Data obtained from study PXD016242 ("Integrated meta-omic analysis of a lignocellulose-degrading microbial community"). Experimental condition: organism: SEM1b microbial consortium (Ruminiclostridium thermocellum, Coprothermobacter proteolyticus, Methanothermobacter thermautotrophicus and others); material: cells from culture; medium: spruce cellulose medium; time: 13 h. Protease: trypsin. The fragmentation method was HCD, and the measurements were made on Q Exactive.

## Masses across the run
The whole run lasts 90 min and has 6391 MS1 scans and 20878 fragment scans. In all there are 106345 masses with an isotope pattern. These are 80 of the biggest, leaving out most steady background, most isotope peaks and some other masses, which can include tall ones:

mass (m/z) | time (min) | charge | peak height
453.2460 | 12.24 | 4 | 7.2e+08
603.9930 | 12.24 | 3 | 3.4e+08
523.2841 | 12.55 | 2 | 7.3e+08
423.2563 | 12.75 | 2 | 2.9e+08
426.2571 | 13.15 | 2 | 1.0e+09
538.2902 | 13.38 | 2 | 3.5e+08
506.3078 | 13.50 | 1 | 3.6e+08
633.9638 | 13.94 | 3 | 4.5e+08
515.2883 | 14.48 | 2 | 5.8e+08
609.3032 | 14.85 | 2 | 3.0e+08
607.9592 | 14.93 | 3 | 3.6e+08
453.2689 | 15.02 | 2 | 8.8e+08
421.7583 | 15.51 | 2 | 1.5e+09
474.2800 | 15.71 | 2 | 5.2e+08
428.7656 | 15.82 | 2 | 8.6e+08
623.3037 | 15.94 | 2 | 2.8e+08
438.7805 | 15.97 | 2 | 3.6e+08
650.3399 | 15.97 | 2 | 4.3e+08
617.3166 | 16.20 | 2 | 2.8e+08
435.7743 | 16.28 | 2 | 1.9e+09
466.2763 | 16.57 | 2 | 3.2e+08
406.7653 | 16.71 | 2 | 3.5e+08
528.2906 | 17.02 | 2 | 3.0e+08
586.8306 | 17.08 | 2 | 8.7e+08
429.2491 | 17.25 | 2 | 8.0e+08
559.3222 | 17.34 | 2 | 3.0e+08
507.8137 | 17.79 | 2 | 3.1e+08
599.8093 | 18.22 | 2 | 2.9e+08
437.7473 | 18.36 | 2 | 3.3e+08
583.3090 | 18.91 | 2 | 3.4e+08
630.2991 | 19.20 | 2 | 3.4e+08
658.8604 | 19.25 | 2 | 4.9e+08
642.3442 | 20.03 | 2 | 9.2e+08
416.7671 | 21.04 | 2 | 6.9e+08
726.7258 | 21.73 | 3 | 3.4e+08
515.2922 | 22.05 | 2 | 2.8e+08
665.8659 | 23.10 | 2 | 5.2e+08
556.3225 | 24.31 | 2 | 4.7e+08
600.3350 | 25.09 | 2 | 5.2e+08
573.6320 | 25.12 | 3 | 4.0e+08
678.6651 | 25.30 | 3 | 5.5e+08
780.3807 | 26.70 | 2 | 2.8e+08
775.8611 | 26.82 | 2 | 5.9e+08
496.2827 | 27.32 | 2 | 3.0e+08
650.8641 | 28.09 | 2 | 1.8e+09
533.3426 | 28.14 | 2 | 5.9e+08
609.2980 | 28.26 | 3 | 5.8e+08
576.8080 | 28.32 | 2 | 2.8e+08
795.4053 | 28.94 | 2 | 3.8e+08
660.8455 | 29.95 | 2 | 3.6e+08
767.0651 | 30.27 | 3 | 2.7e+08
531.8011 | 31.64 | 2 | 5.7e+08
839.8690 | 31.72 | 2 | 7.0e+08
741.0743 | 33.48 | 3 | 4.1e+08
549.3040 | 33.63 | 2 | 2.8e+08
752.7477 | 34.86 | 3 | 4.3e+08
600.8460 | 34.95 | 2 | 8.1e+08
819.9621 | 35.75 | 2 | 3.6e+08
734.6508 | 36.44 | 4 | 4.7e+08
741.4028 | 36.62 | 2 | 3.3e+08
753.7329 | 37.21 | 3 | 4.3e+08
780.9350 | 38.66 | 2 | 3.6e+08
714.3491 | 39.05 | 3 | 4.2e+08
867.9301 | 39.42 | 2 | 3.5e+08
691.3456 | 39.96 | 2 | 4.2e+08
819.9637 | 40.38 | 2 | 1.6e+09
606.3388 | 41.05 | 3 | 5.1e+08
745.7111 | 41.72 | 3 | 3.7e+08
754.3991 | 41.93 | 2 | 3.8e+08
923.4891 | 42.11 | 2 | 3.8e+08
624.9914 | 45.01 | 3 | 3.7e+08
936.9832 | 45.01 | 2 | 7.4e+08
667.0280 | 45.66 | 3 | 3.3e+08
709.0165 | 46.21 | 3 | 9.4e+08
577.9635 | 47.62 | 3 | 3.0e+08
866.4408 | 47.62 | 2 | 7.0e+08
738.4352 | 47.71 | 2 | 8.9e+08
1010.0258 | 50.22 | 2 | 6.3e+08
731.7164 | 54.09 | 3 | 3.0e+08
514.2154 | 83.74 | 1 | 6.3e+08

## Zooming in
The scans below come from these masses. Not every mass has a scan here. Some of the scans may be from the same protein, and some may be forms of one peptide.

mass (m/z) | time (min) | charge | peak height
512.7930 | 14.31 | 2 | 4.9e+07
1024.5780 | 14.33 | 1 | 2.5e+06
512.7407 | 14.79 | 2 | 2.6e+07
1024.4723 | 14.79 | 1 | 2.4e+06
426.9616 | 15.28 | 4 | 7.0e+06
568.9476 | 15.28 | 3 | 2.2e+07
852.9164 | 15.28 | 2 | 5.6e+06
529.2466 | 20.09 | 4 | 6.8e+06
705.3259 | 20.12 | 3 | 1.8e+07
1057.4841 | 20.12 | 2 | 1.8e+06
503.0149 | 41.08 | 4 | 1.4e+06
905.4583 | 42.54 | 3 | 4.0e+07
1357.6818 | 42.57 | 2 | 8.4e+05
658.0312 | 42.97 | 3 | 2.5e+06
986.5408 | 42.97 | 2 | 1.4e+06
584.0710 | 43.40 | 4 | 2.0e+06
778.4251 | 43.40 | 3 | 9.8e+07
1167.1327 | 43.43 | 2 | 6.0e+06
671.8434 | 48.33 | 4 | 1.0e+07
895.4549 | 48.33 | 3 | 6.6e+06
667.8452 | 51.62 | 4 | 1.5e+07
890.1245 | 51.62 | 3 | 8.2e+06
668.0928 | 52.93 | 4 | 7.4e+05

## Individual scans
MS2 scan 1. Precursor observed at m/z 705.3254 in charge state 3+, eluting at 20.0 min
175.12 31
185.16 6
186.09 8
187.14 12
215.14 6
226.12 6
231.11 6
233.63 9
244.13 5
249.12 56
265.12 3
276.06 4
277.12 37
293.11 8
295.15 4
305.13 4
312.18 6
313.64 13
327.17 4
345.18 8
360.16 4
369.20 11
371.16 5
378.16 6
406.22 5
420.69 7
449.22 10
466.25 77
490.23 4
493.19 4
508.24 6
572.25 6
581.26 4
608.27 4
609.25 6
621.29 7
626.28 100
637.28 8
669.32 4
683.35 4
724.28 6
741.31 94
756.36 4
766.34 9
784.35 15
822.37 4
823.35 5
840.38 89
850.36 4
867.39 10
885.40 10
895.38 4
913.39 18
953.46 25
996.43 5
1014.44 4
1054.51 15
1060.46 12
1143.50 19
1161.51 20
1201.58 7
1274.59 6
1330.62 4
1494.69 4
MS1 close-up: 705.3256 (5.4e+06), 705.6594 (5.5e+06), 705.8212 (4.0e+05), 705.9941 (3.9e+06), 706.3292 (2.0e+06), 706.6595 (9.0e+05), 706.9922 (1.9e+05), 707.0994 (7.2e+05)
What each peak is:
mz,ion
626.28,y5
741.31,y6
840.38,y7
466.25,y4
249.12,a2
277.12,b2
175.12,y1
953.46,y8
1161.51,b9
1143.50,b9-H2O
913.39,b7
784.35,b6
1054.51,y9
313.64,y5²⁺
1060.46,b8
187.14,int(TI-CO)
369.20,y3
449.22,y4-NH3
885.40,a7
766.34,b6-H2O
233.63,y4²⁺
293.11,int(YE)
345.18,int(TDK)
420.69,y7²⁺
621.29,b5
1201.58,y10
609.25,y5-NH3
572.25,b9-H2O²⁺
312.18,y2
1274.59,b10
378.16,b3
508.24,int(TDKY)
215.14,int(TI)
724.28,y6-NH3
823.35,y7-NH3
371.16,y6²⁺
244.13,int(DK)
360.16,b3-H2O
493.19,b4
1330.62,y11
581.26,b9²⁺
756.36,a6
305.13,y5-NH3²⁺
276.06,int(DC(+57.02))
895.38,b7-H2O
327.17,int(TDK-H2O)
822.37,y7-H2O
295.15,y2-NH3
265.12,int(YE-CO)
Sequence: FETDKYEFTIVDC(+57.02)PGHR
Chance of being right: 99%

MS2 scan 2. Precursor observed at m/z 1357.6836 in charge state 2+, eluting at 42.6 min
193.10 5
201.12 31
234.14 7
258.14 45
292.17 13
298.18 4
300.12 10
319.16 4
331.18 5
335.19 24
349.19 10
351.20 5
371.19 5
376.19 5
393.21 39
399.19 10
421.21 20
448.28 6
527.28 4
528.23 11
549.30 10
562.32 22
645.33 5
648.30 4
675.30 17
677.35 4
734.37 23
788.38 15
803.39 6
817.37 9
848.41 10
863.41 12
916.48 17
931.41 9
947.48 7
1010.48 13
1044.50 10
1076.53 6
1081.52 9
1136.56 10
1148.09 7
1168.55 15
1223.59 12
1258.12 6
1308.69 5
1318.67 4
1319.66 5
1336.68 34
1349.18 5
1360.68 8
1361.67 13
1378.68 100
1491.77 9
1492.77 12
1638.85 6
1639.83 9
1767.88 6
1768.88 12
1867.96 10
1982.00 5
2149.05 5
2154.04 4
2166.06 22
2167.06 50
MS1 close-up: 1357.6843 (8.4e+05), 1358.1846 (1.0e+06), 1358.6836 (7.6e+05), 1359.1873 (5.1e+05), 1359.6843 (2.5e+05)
What each peak is:
mz,ion
1378.68,y13
2167.06,y20 iso1
258.14,b3
393.21,a4
1336.68,b12
201.12,b2
335.19,y3
734.37,y7
2166.06,y20
562.32,y5
421.21,b4
675.30,int(PSDVEF)
1168.55,y11
1010.48,y9
292.17,int(YK)
1361.67,y13-H2O iso1
863.41,y8
1492.77,y14 iso1
1223.59,b11
1768.88,y16 iso1
528.23,int(PSDVE)
349.19,int(GYK)
848.41,b8
300.12,int(PSD)
399.19,int(PSDV)
549.30,b5
1081.52,y10
1491.77,y14
1360.68,y13-H2O
234.14,y2
947.48,b9
1638.85,y15
1767.88,y16
1076.53,b10
448.28,y4
1319.66,b12-NH3
645.33,int(PLSAFE)
2149.05,y20-NH3
1349.18,prec-NH3²⁺
1308.69,a12
376.19,int(VEF)
1318.67,b12-H2O
677.35,y6
298.18,int(PLS)
Sequence: TVGYKPSDVEFIPLSAFEGDNITSK
Chance of being right: 99%

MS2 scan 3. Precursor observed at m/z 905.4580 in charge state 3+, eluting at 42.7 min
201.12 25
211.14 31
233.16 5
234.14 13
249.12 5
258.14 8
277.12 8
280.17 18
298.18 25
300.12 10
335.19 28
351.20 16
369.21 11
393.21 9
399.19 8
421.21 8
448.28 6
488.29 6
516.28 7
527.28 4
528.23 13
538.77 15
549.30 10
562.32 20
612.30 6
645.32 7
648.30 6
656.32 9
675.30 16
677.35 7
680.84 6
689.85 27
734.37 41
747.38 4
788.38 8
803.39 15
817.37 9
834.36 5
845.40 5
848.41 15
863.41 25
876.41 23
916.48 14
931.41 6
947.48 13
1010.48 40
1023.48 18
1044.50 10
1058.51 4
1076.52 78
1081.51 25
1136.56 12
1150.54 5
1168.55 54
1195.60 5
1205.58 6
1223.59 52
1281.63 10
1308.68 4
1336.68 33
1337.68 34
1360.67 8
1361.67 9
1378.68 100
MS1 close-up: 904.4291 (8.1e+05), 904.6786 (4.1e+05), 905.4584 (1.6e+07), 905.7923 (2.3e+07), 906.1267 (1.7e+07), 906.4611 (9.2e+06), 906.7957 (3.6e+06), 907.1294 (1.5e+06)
The same neutral mass as scan 2, in a different charge state and at about the same time. Shared peaks include scan 2's y5, y6, y7, y8, y9, y10, y11 and y13.
What each peak is:
mz,ion
1378.68,y13
1076.52,b10
1168.55,y11
1223.59,b11
734.37,y7
1010.48,y9
1337.68,b12 iso1
1336.68,b12
211.14,int(IP)
335.19,y3
689.85,y13²⁺
863.41,y8
1081.51,y10
201.12,b2
298.18,int(PLS)
562.32,y5
280.17,int(PLS-H2O)
675.30,int(PSDVEF)
538.77,b10²⁺
848.41,b8
528.23,int(PSDVE)
234.14,y2
947.48,b9
369.21,int(PLSA)
1281.63,y12
300.12,int(PSD)
549.30,b5
393.21,a4
1361.67,y13-H2O iso1
258.14,b3
1360.67,y13-H2O
421.21,b4
277.12,int(EF)
399.19,int(PSDV)
677.35,y6
645.32,int(PLSAFE)
516.28,int(PLSAF)
680.84,y13-H2O²⁺
448.28,y4
612.30,b11²⁺
1205.58,b11-H2O
249.12,int(EF-CO)
845.40,y8-H2O
1150.54,y11-H2O
1195.60,a11
1308.68,a12
1058.51,b10-H2O
Sequence: TVGYKPSDVEFIPLSAFEGDNITSK
Chance of being right: 99%

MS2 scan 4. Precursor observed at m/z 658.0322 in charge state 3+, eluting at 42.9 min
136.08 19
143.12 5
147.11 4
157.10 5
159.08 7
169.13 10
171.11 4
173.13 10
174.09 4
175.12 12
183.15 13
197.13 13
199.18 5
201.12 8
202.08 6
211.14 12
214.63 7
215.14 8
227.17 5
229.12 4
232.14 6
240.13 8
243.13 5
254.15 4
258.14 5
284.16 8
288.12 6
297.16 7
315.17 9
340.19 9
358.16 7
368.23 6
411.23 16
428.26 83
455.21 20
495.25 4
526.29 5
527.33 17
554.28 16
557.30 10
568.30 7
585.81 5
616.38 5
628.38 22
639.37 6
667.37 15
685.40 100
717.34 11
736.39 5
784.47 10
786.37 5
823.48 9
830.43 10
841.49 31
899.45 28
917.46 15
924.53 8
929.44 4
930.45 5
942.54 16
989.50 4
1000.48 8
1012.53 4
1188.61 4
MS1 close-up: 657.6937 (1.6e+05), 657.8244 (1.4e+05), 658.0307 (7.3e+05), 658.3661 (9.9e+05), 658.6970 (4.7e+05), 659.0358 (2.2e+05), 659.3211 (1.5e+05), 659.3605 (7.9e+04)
What each peak is:
mz,ion
685.40,y7
428.26,y4
841.49,y9
899.45,b8-H2O
628.38,y6
455.21,int(PIQ(+0.98)D)
136.08,imm Y
527.33,y5
411.23,y4-NH3
942.54,y10
554.28,int(PIQ(+0.98)DV)
917.46,b8
197.13,int(VP)
183.15,a2
211.14,b2
175.12,y1
717.34,int(PIQ(+0.98)DVY)
830.43,b7
784.47,y8
173.13,int(SI-CO)
169.13,int(VP-CO)
340.19,int(PIQ(+0.98))
823.48,y9-H2O
315.17,int(TGVG)
215.14,int(IT)
201.12,int(SI)
924.53,y10-H2O
240.13,int(TGV-H2O)
159.08,int(TG)
568.30,b5
214.63,y4²⁺
358.16,int(IQ(+0.98)D)
232.14,y2
157.10,int(GV)
258.14,int(TGV)
243.13,int(IQ(+0.98))
1012.53,b9-H2O
1188.61,b11
254.15,int(PVG)
Sequence: IPIQ(+0.98)DVYSITGVGTVPVGR
Chance of being right: 95%

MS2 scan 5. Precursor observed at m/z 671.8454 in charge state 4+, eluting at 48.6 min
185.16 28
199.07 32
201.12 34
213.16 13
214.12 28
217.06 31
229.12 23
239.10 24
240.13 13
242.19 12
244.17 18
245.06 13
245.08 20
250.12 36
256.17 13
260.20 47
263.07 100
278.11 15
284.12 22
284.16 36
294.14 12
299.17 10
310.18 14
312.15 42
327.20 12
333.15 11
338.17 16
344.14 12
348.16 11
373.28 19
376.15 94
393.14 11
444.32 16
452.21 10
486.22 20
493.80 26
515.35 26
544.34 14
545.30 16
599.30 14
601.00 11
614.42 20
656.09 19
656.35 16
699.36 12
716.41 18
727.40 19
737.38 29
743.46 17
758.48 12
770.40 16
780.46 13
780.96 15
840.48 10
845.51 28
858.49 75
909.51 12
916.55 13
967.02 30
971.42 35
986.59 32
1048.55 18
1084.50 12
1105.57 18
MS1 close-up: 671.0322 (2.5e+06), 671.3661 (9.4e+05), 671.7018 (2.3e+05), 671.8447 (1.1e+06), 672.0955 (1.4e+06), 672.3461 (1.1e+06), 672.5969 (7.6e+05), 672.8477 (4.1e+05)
What each peak is:
mz,ion
263.07,b2
376.15,b3
858.49,y8
260.20,y2
312.15,b3-CH4SO
250.12,int(NY-CO)
201.12,int(DL-CO)
986.59,y9
199.07,b2-CH4SO
967.02,y17²⁺
737.38,y19³⁺
185.16,int(LV-CO)
214.12,int(VN)
493.80,y9²⁺
515.35,y5
229.12,int(DL)
245.08,int(DE)
614.42,y6
373.28,y3
1105.57,y19²⁺
1048.55,y18²⁺
716.41,y13²⁺
743.46,y7
444.32,y4
770.40,y20³⁺
780.96,y14²⁺ iso1
278.11,int(NY)
245.06,b2-H2O
213.16,int(LV)
780.46,y14²⁺
256.17,int(AAL)
699.36,y18³⁺
242.19,y2-H2O
344.14,int(DEV)
327.20,int(LVN)
909.51,y16²⁺
393.14,int(NYD)
333.15,int(FNA)
348.16,a3
299.17,int(NAL)
840.48,y8-H2O
Sequence: M(+15.99)DLVNYDEEKFNALKDEVAALIK
Chance of being right: 99%

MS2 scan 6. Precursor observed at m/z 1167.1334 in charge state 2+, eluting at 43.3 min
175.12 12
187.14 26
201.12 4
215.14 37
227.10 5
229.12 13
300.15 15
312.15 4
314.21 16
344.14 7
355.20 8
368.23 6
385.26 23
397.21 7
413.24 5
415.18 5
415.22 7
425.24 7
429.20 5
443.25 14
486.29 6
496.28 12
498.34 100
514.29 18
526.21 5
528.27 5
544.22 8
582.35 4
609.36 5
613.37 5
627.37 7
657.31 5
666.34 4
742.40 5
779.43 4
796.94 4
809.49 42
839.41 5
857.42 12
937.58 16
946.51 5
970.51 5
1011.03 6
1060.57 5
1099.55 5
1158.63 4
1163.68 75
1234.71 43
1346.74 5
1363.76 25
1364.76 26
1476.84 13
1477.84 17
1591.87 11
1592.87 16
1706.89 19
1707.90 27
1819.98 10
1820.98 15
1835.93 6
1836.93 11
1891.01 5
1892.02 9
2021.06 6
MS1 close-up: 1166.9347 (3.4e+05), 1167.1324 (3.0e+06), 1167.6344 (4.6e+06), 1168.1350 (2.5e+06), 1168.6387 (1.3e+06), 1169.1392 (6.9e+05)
What each peak is:
mz,ion
498.34,y4
1163.68,y10
1234.71,y11
809.49,y7
215.14,b2
1707.90,y15 iso1
1364.76,y12 iso1
187.14,a2
1363.76,y12
385.26,y3
1706.89,y15
514.29,b5
1477.84,y13 iso1
1592.87,y14 iso1
314.21,b3
937.58,y8
1820.98,y16 iso1
300.15,int(VEA)
443.25,b4
229.12,int(VE)
1476.84,y13
857.42,b8
496.28,b5-H2O
175.12,y1
1591.87,y14
1836.93,b17 iso1
1819.98,y16
1892.02,y17 iso1
355.20,int(PEK)
627.37,b6
344.14,int(LDD)
425.24,b4-H2O
1835.93,b17
368.23,y3-NH3
486.29,a5
609.36,b6-H2O
613.37,y5
1891.01,y17
415.18,int(ALDD)
742.40,b7
429.20,int(EALD)
413.24,int(LVEA)
839.41,b8-H2O
1099.55,b10
970.51,b9
227.10,int(PE)
201.12,int(VE-CO)
312.15,int(PVD)
582.35,y10²⁺
666.34,int(PEKPVD)
Sequence: TLVEALDDLEAPEKPVDLPLR
Chance of being right: 99%

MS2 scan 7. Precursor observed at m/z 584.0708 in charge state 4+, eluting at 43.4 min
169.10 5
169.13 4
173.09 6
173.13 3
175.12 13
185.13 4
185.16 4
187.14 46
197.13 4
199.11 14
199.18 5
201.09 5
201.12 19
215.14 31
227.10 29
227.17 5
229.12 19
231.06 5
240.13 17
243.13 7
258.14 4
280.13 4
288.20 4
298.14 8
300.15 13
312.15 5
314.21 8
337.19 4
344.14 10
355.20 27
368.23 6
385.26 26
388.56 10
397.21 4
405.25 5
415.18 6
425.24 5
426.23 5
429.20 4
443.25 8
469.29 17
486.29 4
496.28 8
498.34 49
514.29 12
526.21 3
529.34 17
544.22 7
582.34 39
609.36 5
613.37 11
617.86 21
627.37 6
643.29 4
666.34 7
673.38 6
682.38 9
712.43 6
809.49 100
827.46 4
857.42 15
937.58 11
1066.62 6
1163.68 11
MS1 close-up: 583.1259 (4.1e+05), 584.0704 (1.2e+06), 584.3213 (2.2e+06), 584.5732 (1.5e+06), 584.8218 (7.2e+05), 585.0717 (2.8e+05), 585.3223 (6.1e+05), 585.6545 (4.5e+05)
The same neutral mass as scan 6, in a different charge state and at about the same time. Recurring here: scan 6's y1, y3, y4, y5, y7, y8, y10 and y10²⁺.
What each peak is:
mz,ion
809.49,y7
498.34,y4
187.14,a2
582.34,y10²⁺
215.14,b2
227.10,int(PE)
355.20,int(PEK)
385.26,y3
617.86,y11²⁺
229.12,int(VE)
201.12,int(VE-CO)
240.13,int(EK-H2O)
469.29,y8²⁺
857.42,b8
199.11,int(PE-CO)
300.15,int(VEA)
175.12,y1
514.29,b5
1163.68,y10
937.58,y8
613.37,y5
388.56,y10³⁺
344.14,int(LDD)
682.38,y12²⁺
314.21,b3
298.14,int(EAP)
496.28,b5-H2O
443.25,b4
243.13,int(LE)
666.34,int(PEKPVD)
627.37,b6
1066.62,y9
673.38,y12-H2O²⁺
368.23,y3-NH3
712.43,y6
415.18,int(ALDD)
173.09,int(EA-CO)
312.15,int(PVD)
609.36,b6-H2O
425.24,b4-H2O
231.06,int(DD)
426.23,int(APEK)
201.09,int(EA)
169.10,int(AP)
405.25,y7²⁺
337.19,int(PEK-H2O)
288.20,y2
280.13,int(EAP-H2O)
185.13,int(AL)
429.20,int(EALD)
197.13,b2-H2O
486.29,a5
258.14,int(EK)
Sequence: TLVEALDDLEAPEKPVDLPLR
Chance of being right: 99%

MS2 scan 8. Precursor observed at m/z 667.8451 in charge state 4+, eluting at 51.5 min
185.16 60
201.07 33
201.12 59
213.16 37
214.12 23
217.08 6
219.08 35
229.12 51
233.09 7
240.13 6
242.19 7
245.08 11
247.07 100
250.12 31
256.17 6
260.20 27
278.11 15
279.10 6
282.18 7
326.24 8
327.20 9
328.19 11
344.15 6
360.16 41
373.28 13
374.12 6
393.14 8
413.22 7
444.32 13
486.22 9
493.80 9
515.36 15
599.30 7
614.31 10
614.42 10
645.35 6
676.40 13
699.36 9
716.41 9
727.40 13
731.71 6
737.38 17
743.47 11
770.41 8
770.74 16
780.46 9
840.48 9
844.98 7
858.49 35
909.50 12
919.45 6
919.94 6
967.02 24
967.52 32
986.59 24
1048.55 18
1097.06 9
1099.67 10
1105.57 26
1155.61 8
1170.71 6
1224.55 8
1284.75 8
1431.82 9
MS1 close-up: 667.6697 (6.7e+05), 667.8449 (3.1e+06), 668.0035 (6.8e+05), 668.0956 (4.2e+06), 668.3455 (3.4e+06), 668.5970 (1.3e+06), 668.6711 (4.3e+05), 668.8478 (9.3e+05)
Compared with scan 5, this peptide measures about 16.00 Da lighter. The peaks in common include scan 5's y14²⁺, y16²⁺, y17²⁺, y18²⁺, y18³⁺, y19²⁺, y19³⁺ and y20³⁺. Moved by the same mass: scan 5's b2 to 247.07, b3 to 360.16.
What each peak is:
mz,ion
247.07,b2
185.16,int(LV-CO)
201.12,int(DL-CO)
229.12,int(DL)
360.16,b3
213.16,int(LV)
858.49,y8
219.08,a2
967.52,y17²⁺ iso1
250.12,int(NY-CO)
260.20,y2
1105.57,y19²⁺
967.02,y17²⁺
986.59,y9
214.12,int(VN)
1048.55,y18²⁺
737.38,y19³⁺
770.74,y20³⁺ iso1
278.11,int(NY)
515.36,y5
373.28,y3
444.32,y4
909.50,y16²⁺
245.08,int(DE)
328.19,int(DLV)
743.47,y7
1099.67,y10
614.42,y6
1431.82,y13
716.41,y13²⁺
699.36,y18³⁺
1097.06,y19-NH3²⁺
780.46,y14²⁺
493.80,y9²⁺
840.48,y8-H2O
327.20,int(LVN)
1284.75,y12
393.14,int(NYD)
770.41,y20³⁺
242.19,y2-H2O
844.98,y15²⁺
279.10,int(YD)
1170.71,y11
374.12,int(DEE)
217.08,int(DE-CO)
344.15,int(DEV)
256.17,int(AAL)
Sequence: MDLVNYDEEKFNALKDEVAALIK
Chance of being right: 99%

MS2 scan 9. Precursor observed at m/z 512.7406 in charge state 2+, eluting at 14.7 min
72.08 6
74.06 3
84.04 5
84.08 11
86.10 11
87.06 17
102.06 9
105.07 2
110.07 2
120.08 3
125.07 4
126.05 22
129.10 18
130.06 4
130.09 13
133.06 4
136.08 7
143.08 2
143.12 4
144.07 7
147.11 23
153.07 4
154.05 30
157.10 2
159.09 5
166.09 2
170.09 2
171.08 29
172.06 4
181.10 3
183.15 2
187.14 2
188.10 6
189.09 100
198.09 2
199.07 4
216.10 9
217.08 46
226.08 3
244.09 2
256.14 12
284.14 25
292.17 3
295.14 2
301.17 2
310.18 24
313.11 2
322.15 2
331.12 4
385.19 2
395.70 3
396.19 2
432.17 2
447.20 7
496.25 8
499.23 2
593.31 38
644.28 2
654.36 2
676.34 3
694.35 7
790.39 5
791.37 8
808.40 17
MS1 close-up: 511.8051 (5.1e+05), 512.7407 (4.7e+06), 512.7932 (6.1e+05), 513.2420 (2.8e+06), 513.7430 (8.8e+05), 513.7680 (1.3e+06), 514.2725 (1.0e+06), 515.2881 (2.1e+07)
What each peak is:
mz,ion
189.09,a2
217.08,b2
593.31,y4
284.14,int(PW)
310.18,y2
147.11,y1
129.10,y1-H2O
87.06,imm N
808.40,y6
130.09,y1-NH3
256.14,int(PW-CO)
84.08,imm K-NH3
102.06,imm E
216.10,int(NT)
791.37,y6-NH3
496.25,y3
447.20,int(PWY)
694.35,y5
136.08,imm Y
188.10,int(NT-CO)
159.09,imm W
790.39,y6-H2O
84.04,imm E-H2O
199.07,b2-H2O
331.12,b3
292.17,y2-H2O
74.06,imm T
226.08,int(EN-H2O)
676.34,y5-H2O
395.70,y6-H2O²⁺
198.09,int(NT-H2O)
385.19,int(TPW)
396.19,y6-NH3²⁺
432.17,b4
313.11,b3-H2O
499.23,int(NTPW)
244.09,int(EN)
Sequence: SENTPWYK
Chance of being right: 99%

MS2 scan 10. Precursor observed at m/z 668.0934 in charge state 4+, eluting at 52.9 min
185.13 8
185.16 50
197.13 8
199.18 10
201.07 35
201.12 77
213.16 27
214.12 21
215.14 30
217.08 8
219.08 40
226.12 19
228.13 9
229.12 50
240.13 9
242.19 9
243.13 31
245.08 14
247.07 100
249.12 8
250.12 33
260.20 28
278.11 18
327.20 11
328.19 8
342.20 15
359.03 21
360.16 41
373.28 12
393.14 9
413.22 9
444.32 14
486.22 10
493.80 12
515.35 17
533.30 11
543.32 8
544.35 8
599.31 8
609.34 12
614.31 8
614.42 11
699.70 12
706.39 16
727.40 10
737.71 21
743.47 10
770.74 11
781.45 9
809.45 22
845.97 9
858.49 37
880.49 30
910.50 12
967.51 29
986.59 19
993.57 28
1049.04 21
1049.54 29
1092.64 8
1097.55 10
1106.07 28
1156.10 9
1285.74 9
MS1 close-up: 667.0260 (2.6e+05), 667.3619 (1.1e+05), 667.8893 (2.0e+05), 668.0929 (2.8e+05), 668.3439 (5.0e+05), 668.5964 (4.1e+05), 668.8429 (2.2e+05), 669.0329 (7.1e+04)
Against scan 8, the neutral mass is about 0.99 Da heavier. Recurring here: scan 8's y3, y4, y5, y6, y7, y8, y9 and y9²⁺. Moved by the same mass, divided by the ion's charge: that scan's y12 to 1285.74, y17²⁺ to 967.51, y18²⁺ to 1049.04, y18³⁺ to 699.70, y19²⁺ to 1106.07.
What each peak is:
mz,ion
247.07,b2
360.16,b3
219.08,a2
858.49,y8
1049.54,y18²⁺ iso1
967.51,y17²⁺
1106.07,y19²⁺
260.20,y2
1049.04,y18²⁺
737.71,y19³⁺
986.59,y9
515.35,y5
444.32,y4
373.28,y3
493.80,y9²⁺
699.70,y18³⁺
327.20,int(LVN)
614.42,y6
770.74,y20³⁺
743.47,y7
1097.55,y19-NH3²⁺
393.14,int(NYD)
1285.74,y12
242.19,y2-H2O
328.19,int(DLV)
Sequence: MDLVNYDEEKFN(+0.98)ALKDEVAALIK
Chance of being right: 90%

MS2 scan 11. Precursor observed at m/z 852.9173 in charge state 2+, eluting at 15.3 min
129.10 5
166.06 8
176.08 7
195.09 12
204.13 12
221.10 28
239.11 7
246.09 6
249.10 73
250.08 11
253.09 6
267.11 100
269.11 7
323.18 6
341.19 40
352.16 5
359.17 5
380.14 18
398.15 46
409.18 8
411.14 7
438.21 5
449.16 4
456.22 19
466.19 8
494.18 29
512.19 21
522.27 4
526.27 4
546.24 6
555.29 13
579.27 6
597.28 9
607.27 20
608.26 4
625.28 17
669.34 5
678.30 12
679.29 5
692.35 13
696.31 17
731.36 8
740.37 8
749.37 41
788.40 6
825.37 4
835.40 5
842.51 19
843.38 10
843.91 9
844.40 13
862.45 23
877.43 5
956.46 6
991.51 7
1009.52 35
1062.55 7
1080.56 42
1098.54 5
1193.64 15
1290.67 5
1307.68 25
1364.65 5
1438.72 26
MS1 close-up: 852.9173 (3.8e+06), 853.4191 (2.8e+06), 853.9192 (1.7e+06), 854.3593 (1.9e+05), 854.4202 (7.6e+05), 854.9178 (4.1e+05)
What each peak is:
mz,ion
267.11,b2
249.10,b2-H2O
398.15,b3
1080.56,y10
749.37,y7
341.19,y3
1009.52,y9
494.18,b4-H2O
1438.72,y13
1307.68,y12
862.45,y8
512.19,b4
607.27,b5-H2O
456.22,y4
380.14,b3-H2O
625.28,b5
696.31,b6
1193.64,y11
692.35,y6
555.29,y5
844.40,prec-NH3²⁺
204.13,y2
678.30,b6-H2O
195.09,int(GH)
843.38,b7
597.28,a5
843.91,prec-H2O²⁺
731.36,y7-H2O
409.18,int(GHVD)
269.11,int(HM)
991.51,y9-H2O
239.11,a2
1062.55,y10-H2O
246.09,int(MN)
253.09,int(DH)
956.46,b8
788.40,y14²⁺
323.18,y3-H2O
438.21,y4-H2O
359.17,int(MNL)
129.10,y1-H2O
1290.67,y12-NH3
352.16,int(HVD)
1364.65,b12
679.29,b6-NH3
825.37,b7-H2O
Sequence: EHMNLAFIGHVDHGK
Chance of being right: 99%

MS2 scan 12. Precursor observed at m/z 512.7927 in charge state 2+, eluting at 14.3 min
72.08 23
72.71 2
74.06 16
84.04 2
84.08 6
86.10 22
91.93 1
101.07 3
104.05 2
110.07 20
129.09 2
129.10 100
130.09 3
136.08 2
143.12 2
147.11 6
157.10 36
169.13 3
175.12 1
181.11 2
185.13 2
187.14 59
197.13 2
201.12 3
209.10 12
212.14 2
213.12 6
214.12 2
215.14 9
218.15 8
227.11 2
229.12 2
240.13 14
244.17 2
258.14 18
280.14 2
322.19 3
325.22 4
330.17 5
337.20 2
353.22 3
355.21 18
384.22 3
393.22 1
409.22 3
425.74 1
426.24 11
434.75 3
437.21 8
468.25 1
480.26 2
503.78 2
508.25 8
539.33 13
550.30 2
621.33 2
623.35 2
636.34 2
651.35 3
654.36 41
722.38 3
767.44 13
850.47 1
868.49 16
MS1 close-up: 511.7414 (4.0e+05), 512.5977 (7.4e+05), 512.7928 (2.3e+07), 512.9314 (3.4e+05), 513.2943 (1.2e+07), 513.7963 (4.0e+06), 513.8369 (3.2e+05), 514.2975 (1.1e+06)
What each peak is:
mz,ion
129.10,a2
187.14,int(TI-CO)
654.36,y6
157.10,b2
72.08,imm V
86.10,imm L/I
110.07,imm H
258.14,b3
355.21,y3
74.06,imm T
868.49,y8
240.13,b3-H2O
767.44,y7
539.33,y5
209.10,int(AH)
426.24,y4
215.14,int(TI)
218.15,y2
437.21,int(DLAH)
84.08,imm K-NH3
147.11,y1
330.17,int(TID)
434.75,y8²⁺
322.19,int(LAH)
353.22,b4-H2O
201.12,y2-NH3
384.22,y7²⁺
409.22,y4-NH3
130.09,y1-NH3
185.13,int(LA)
337.20,y3-H2O
280.14,int(AHA)
181.11,int(AH-CO)
503.78,prec-H2O²⁺
636.34,y6-H2O
197.13,int(TI-H2O)
229.12,int(ID)
393.22,int(LAHA)
425.74,y8-H2O²⁺
850.47,y8-H2O
468.25,b5-H2O
Sequence: GVTIDLAHAK
Chance of being right: 99%

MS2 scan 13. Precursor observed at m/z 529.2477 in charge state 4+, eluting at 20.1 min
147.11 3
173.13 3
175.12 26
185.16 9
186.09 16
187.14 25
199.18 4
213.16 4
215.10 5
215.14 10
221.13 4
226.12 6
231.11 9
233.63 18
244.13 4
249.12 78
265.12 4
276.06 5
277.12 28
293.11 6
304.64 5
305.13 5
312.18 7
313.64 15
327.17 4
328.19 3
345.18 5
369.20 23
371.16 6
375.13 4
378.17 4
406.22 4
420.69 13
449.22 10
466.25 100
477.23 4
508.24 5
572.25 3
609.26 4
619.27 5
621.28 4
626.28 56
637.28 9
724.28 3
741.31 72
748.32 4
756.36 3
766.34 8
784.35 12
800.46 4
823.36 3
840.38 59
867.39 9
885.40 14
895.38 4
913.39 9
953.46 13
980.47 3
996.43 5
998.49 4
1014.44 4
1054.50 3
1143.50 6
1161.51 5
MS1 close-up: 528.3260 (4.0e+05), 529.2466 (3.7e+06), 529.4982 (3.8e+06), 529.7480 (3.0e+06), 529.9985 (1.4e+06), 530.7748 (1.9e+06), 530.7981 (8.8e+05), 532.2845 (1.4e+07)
The same neutral mass as scan 1, in a different charge state and at about the same time. Recurring here: scan 1's y5, y5²⁺, y6, y6²⁺, y7, y7²⁺, y8 and y9.
What each peak is:
mz,ion
466.25,y4
249.12,a2
741.31,y6
840.38,y7
626.28,y5
277.12,b2
175.12,y1
187.14,int(TI-CO)
369.20,y3
233.63,y4²⁺
313.64,y5²⁺
885.40,a7
420.69,y7²⁺
953.46,y8
784.35,b6
215.14,int(TI)
449.22,y4-NH3
913.39,b7
185.16,int(IV-CO)
766.34,b6-H2O
312.18,y2
293.11,int(YE)
371.16,y6²⁺
1143.50,b9-H2O
1161.51,b9
305.13,y5-NH3²⁺
508.24,int(TDKY)
215.10,int(VD)
345.18,int(TDK)
276.06,int(DC(+57.02))
895.38,b7-H2O
213.16,int(IV)
477.23,y8²⁺
244.13,int(DK)
378.17,b3
265.12,int(YE-CO)
375.13,int(VDC(+57.02))
609.26,y5-NH3
327.17,int(TDK-H2O)
621.28,b5
572.25,b9-H2O²⁺
756.36,a6
724.28,y6-NH3
328.19,int(IVD)
1054.50,y9
823.36,y7-NH3
Sequence: FETDKYEFTIVDC(+57.02)PGHR
Chance of being right: 99%

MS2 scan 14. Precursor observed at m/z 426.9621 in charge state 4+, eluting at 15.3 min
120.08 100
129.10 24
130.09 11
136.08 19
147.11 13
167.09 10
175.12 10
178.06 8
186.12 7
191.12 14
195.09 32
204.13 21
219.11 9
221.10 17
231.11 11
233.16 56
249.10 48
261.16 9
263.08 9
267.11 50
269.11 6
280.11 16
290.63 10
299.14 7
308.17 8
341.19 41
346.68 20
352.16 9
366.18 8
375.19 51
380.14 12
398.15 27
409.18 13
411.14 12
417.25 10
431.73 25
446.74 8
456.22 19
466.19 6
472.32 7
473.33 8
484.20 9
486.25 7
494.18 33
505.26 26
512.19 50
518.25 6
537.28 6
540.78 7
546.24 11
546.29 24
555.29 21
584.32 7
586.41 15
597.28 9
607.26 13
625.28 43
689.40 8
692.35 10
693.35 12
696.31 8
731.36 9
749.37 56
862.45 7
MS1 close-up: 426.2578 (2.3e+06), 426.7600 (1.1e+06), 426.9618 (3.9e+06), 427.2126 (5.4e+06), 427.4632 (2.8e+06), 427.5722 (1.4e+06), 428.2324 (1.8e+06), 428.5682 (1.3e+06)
The same neutral mass as scan 11, in a different charge state and at about the same time. Shared peaks include scan 11's b6, y2, y3, y4, y5, y6, y7 and y8.
What each peak is:
mz,ion
120.08,imm F
233.16,int(FI-CO)
749.37,y7
375.19,y7²⁺
267.11,b2
512.19,b4
249.10,b2-H2O
625.28,b5
341.19,y3
494.18,b4-H2O
195.09,int(GH)
398.15,b3
505.26,y9²⁺
431.73,y8²⁺
129.10,y1-H2O
204.13,y2
555.29,y5
346.68,y6²⁺
456.22,y4
191.12,int(AF-CO)
409.18,int(GHVD)
607.26,b5-H2O
147.11,y1
380.14,b3-H2O
130.09,y1-NH3
167.09,int(GH-CO)
692.35,y6
597.28,a5
261.16,int(FI)
219.11,int(AF)
731.36,y7-H2O
352.16,int(HVD)
484.20,a4
308.17,int(IGH)
366.18,y7-H2O²⁺
696.31,b6
862.45,y8
540.78,y10²⁺
186.12,y2-H2O
537.28,y5-H2O
269.11,int(HM)
Sequence: EHMNLAFIGHVDHGK
Chance of being right: 99%

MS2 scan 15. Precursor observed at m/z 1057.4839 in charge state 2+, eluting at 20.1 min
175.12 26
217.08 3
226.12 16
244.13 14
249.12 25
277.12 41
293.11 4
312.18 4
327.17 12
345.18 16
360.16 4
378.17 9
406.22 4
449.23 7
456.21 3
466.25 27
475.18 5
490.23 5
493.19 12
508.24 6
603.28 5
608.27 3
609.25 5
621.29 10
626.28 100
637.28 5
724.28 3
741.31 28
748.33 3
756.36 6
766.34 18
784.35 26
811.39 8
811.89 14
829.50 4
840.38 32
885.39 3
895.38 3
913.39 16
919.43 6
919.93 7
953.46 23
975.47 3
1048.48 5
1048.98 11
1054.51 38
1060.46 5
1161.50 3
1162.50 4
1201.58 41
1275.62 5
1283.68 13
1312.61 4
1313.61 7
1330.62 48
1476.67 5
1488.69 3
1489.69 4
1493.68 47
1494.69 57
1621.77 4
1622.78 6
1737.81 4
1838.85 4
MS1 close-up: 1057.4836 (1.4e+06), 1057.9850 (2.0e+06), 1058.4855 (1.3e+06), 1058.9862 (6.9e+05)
Same neutral mass as scan 1, at another charge and at about the same time. Recurring here: that scan's y4, y5, y6, y7, y8, y9, y10 and y11.
What each peak is:
mz,ion
626.28,y5
1494.69,y12 iso1
1330.62,y11
1493.68,y12
277.12,b2
1201.58,y10
1054.51,y9
840.38,y7
741.31,y6
466.25,y4
784.35,b6
175.12,y1
249.12,a2
953.46,y8
766.34,b6-H2O
345.18,int(TDK)
913.39,b7
811.89,y13²⁺ iso1
244.13,int(DK)
493.19,b4
327.17,int(TDK-H2O)
1048.98,prec-NH3²⁺
621.29,b5
378.17,b3
811.39,y13²⁺
449.23,y4-NH3
919.93,y15²⁺ iso1
1313.61,y11-H2O iso1
756.36,a6
508.24,int(TDKY)
1622.78,y13 iso1
919.43,y15²⁺
1060.46,b8
609.25,y5-NH3
603.28,b5-H2O
1048.48,prec-H2O²⁺
475.18,b4-H2O
312.18,y2
1312.61,y11-H2O
360.16,b3-H2O
1621.77,y13
293.11,int(YE)
1489.69,b12 iso1
1162.50,b9 iso1
1161.50,b9
724.28,y6-NH3
1488.69,b12
217.08,int(TD)
885.39,a7
895.38,b7-H2O
Sequence: FETDKYEFTIVDC(+57.02)PGHR
Chance of being right: 99%

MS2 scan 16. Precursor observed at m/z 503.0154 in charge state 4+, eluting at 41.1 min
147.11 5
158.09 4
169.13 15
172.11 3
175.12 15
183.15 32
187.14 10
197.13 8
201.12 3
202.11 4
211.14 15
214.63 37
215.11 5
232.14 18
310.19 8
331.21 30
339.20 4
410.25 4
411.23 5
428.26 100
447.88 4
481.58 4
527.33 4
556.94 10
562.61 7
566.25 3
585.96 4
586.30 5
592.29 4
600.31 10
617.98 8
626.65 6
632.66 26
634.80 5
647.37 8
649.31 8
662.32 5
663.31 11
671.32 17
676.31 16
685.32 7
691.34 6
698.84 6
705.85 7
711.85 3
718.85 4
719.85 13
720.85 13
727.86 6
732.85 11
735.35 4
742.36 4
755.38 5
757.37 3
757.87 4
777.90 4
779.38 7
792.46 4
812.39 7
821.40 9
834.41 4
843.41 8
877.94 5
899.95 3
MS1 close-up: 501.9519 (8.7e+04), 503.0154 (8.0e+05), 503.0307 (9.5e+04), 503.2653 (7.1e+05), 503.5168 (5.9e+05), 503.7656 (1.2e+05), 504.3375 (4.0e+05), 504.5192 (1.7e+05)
What each peak is:
mz,ion
428.26,y4
214.63,y4²⁺
183.15,a2
331.21,y3
232.14,y2
175.12,y1
169.13,int(VP-CO)
211.14,b2
843.41,y16²⁺
197.13,int(VP)
779.38,y15²⁺
411.23,y4-NH3
215.11,y2-NH3
410.25,y4-H2O
834.41,y16-H2O²⁺
527.33,y5
158.09,y1-NH3
339.20,int(PIQ)
201.12,int(SI)
899.95,y17²⁺
Sequence: IPIQDVYSITGVGTVPVGR and a calcium ion in place of two protons (+37.947 Da), position not fixed by the fragments
Chance of being right: 40%

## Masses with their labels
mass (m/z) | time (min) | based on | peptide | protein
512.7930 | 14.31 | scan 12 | GVTIDLAHAK | tuf
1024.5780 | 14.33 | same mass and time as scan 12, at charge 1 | GVTIDLAHAK | tuf
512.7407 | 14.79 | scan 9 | SENTPWYK | tuf
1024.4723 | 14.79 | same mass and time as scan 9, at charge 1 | SENTPWYK | tuf
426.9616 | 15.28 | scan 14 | EHMNLAFIGHVDHGK | tuf
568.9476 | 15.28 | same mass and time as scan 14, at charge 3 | EHMNLAFIGHVDHGK | tuf
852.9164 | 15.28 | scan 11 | EHMNLAFIGHVDHGK | tuf
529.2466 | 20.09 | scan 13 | FETDKYEFTIVDC(+57.02)PGHR | tuf
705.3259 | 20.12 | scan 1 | FETDKYEFTIVDC(+57.02)PGHR | tuf
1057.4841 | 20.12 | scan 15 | FETDKYEFTIVDC(+57.02)PGHR | tuf
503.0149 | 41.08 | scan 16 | IPIQDVYSITGVGTVPVGR + a calcium ion in place of two protons (+37.947 Da) (site open) (only a guess) | tuf, if the peptide is right
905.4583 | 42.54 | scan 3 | TVGYKPSDVEFIPLSAFEGDNITSK | tuf
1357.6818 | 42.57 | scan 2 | TVGYKPSDVEFIPLSAFEGDNITSK | tuf
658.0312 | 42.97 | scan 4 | IPIQ(+0.98)DVYSITGVGTVPVGR | tuf
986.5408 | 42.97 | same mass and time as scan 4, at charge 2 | IPIQ(+0.98)DVYSITGVGTVPVGR | tuf
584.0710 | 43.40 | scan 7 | TLVEALDDLEAPEKPVDLPLR | tuf
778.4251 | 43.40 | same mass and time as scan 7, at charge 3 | TLVEALDDLEAPEKPVDLPLR | tuf
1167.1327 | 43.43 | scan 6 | TLVEALDDLEAPEKPVDLPLR | tuf
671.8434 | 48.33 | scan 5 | M(+15.99)DLVNYDEEKFNALKDEVAALIK | tuf
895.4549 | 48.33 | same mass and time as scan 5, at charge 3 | M(+15.99)DLVNYDEEKFNALKDEVAALIK | tuf
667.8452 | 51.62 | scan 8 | MDLVNYDEEKFNALKDEVAALIK | tuf
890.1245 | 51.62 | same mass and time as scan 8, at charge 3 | MDLVNYDEEKFNALKDEVAALIK | tuf
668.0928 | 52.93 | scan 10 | MDLVNYDEEKFN(+0.98)ALKDEVAALIK | tuf

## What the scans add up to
- Scans 1, 2, 3, 4, 5, 6, 7, 8, 9, 10, 11, 12, 13, 14 and 15: 8 peptides of Elongation factor 1-alpha (tuf, O27132, Methanothermobacter thermautotrophicus). These scans cover residues 6-20, 60-86, 138-193 and 196-235 of its 413 residues. Scan 16 may belong here too.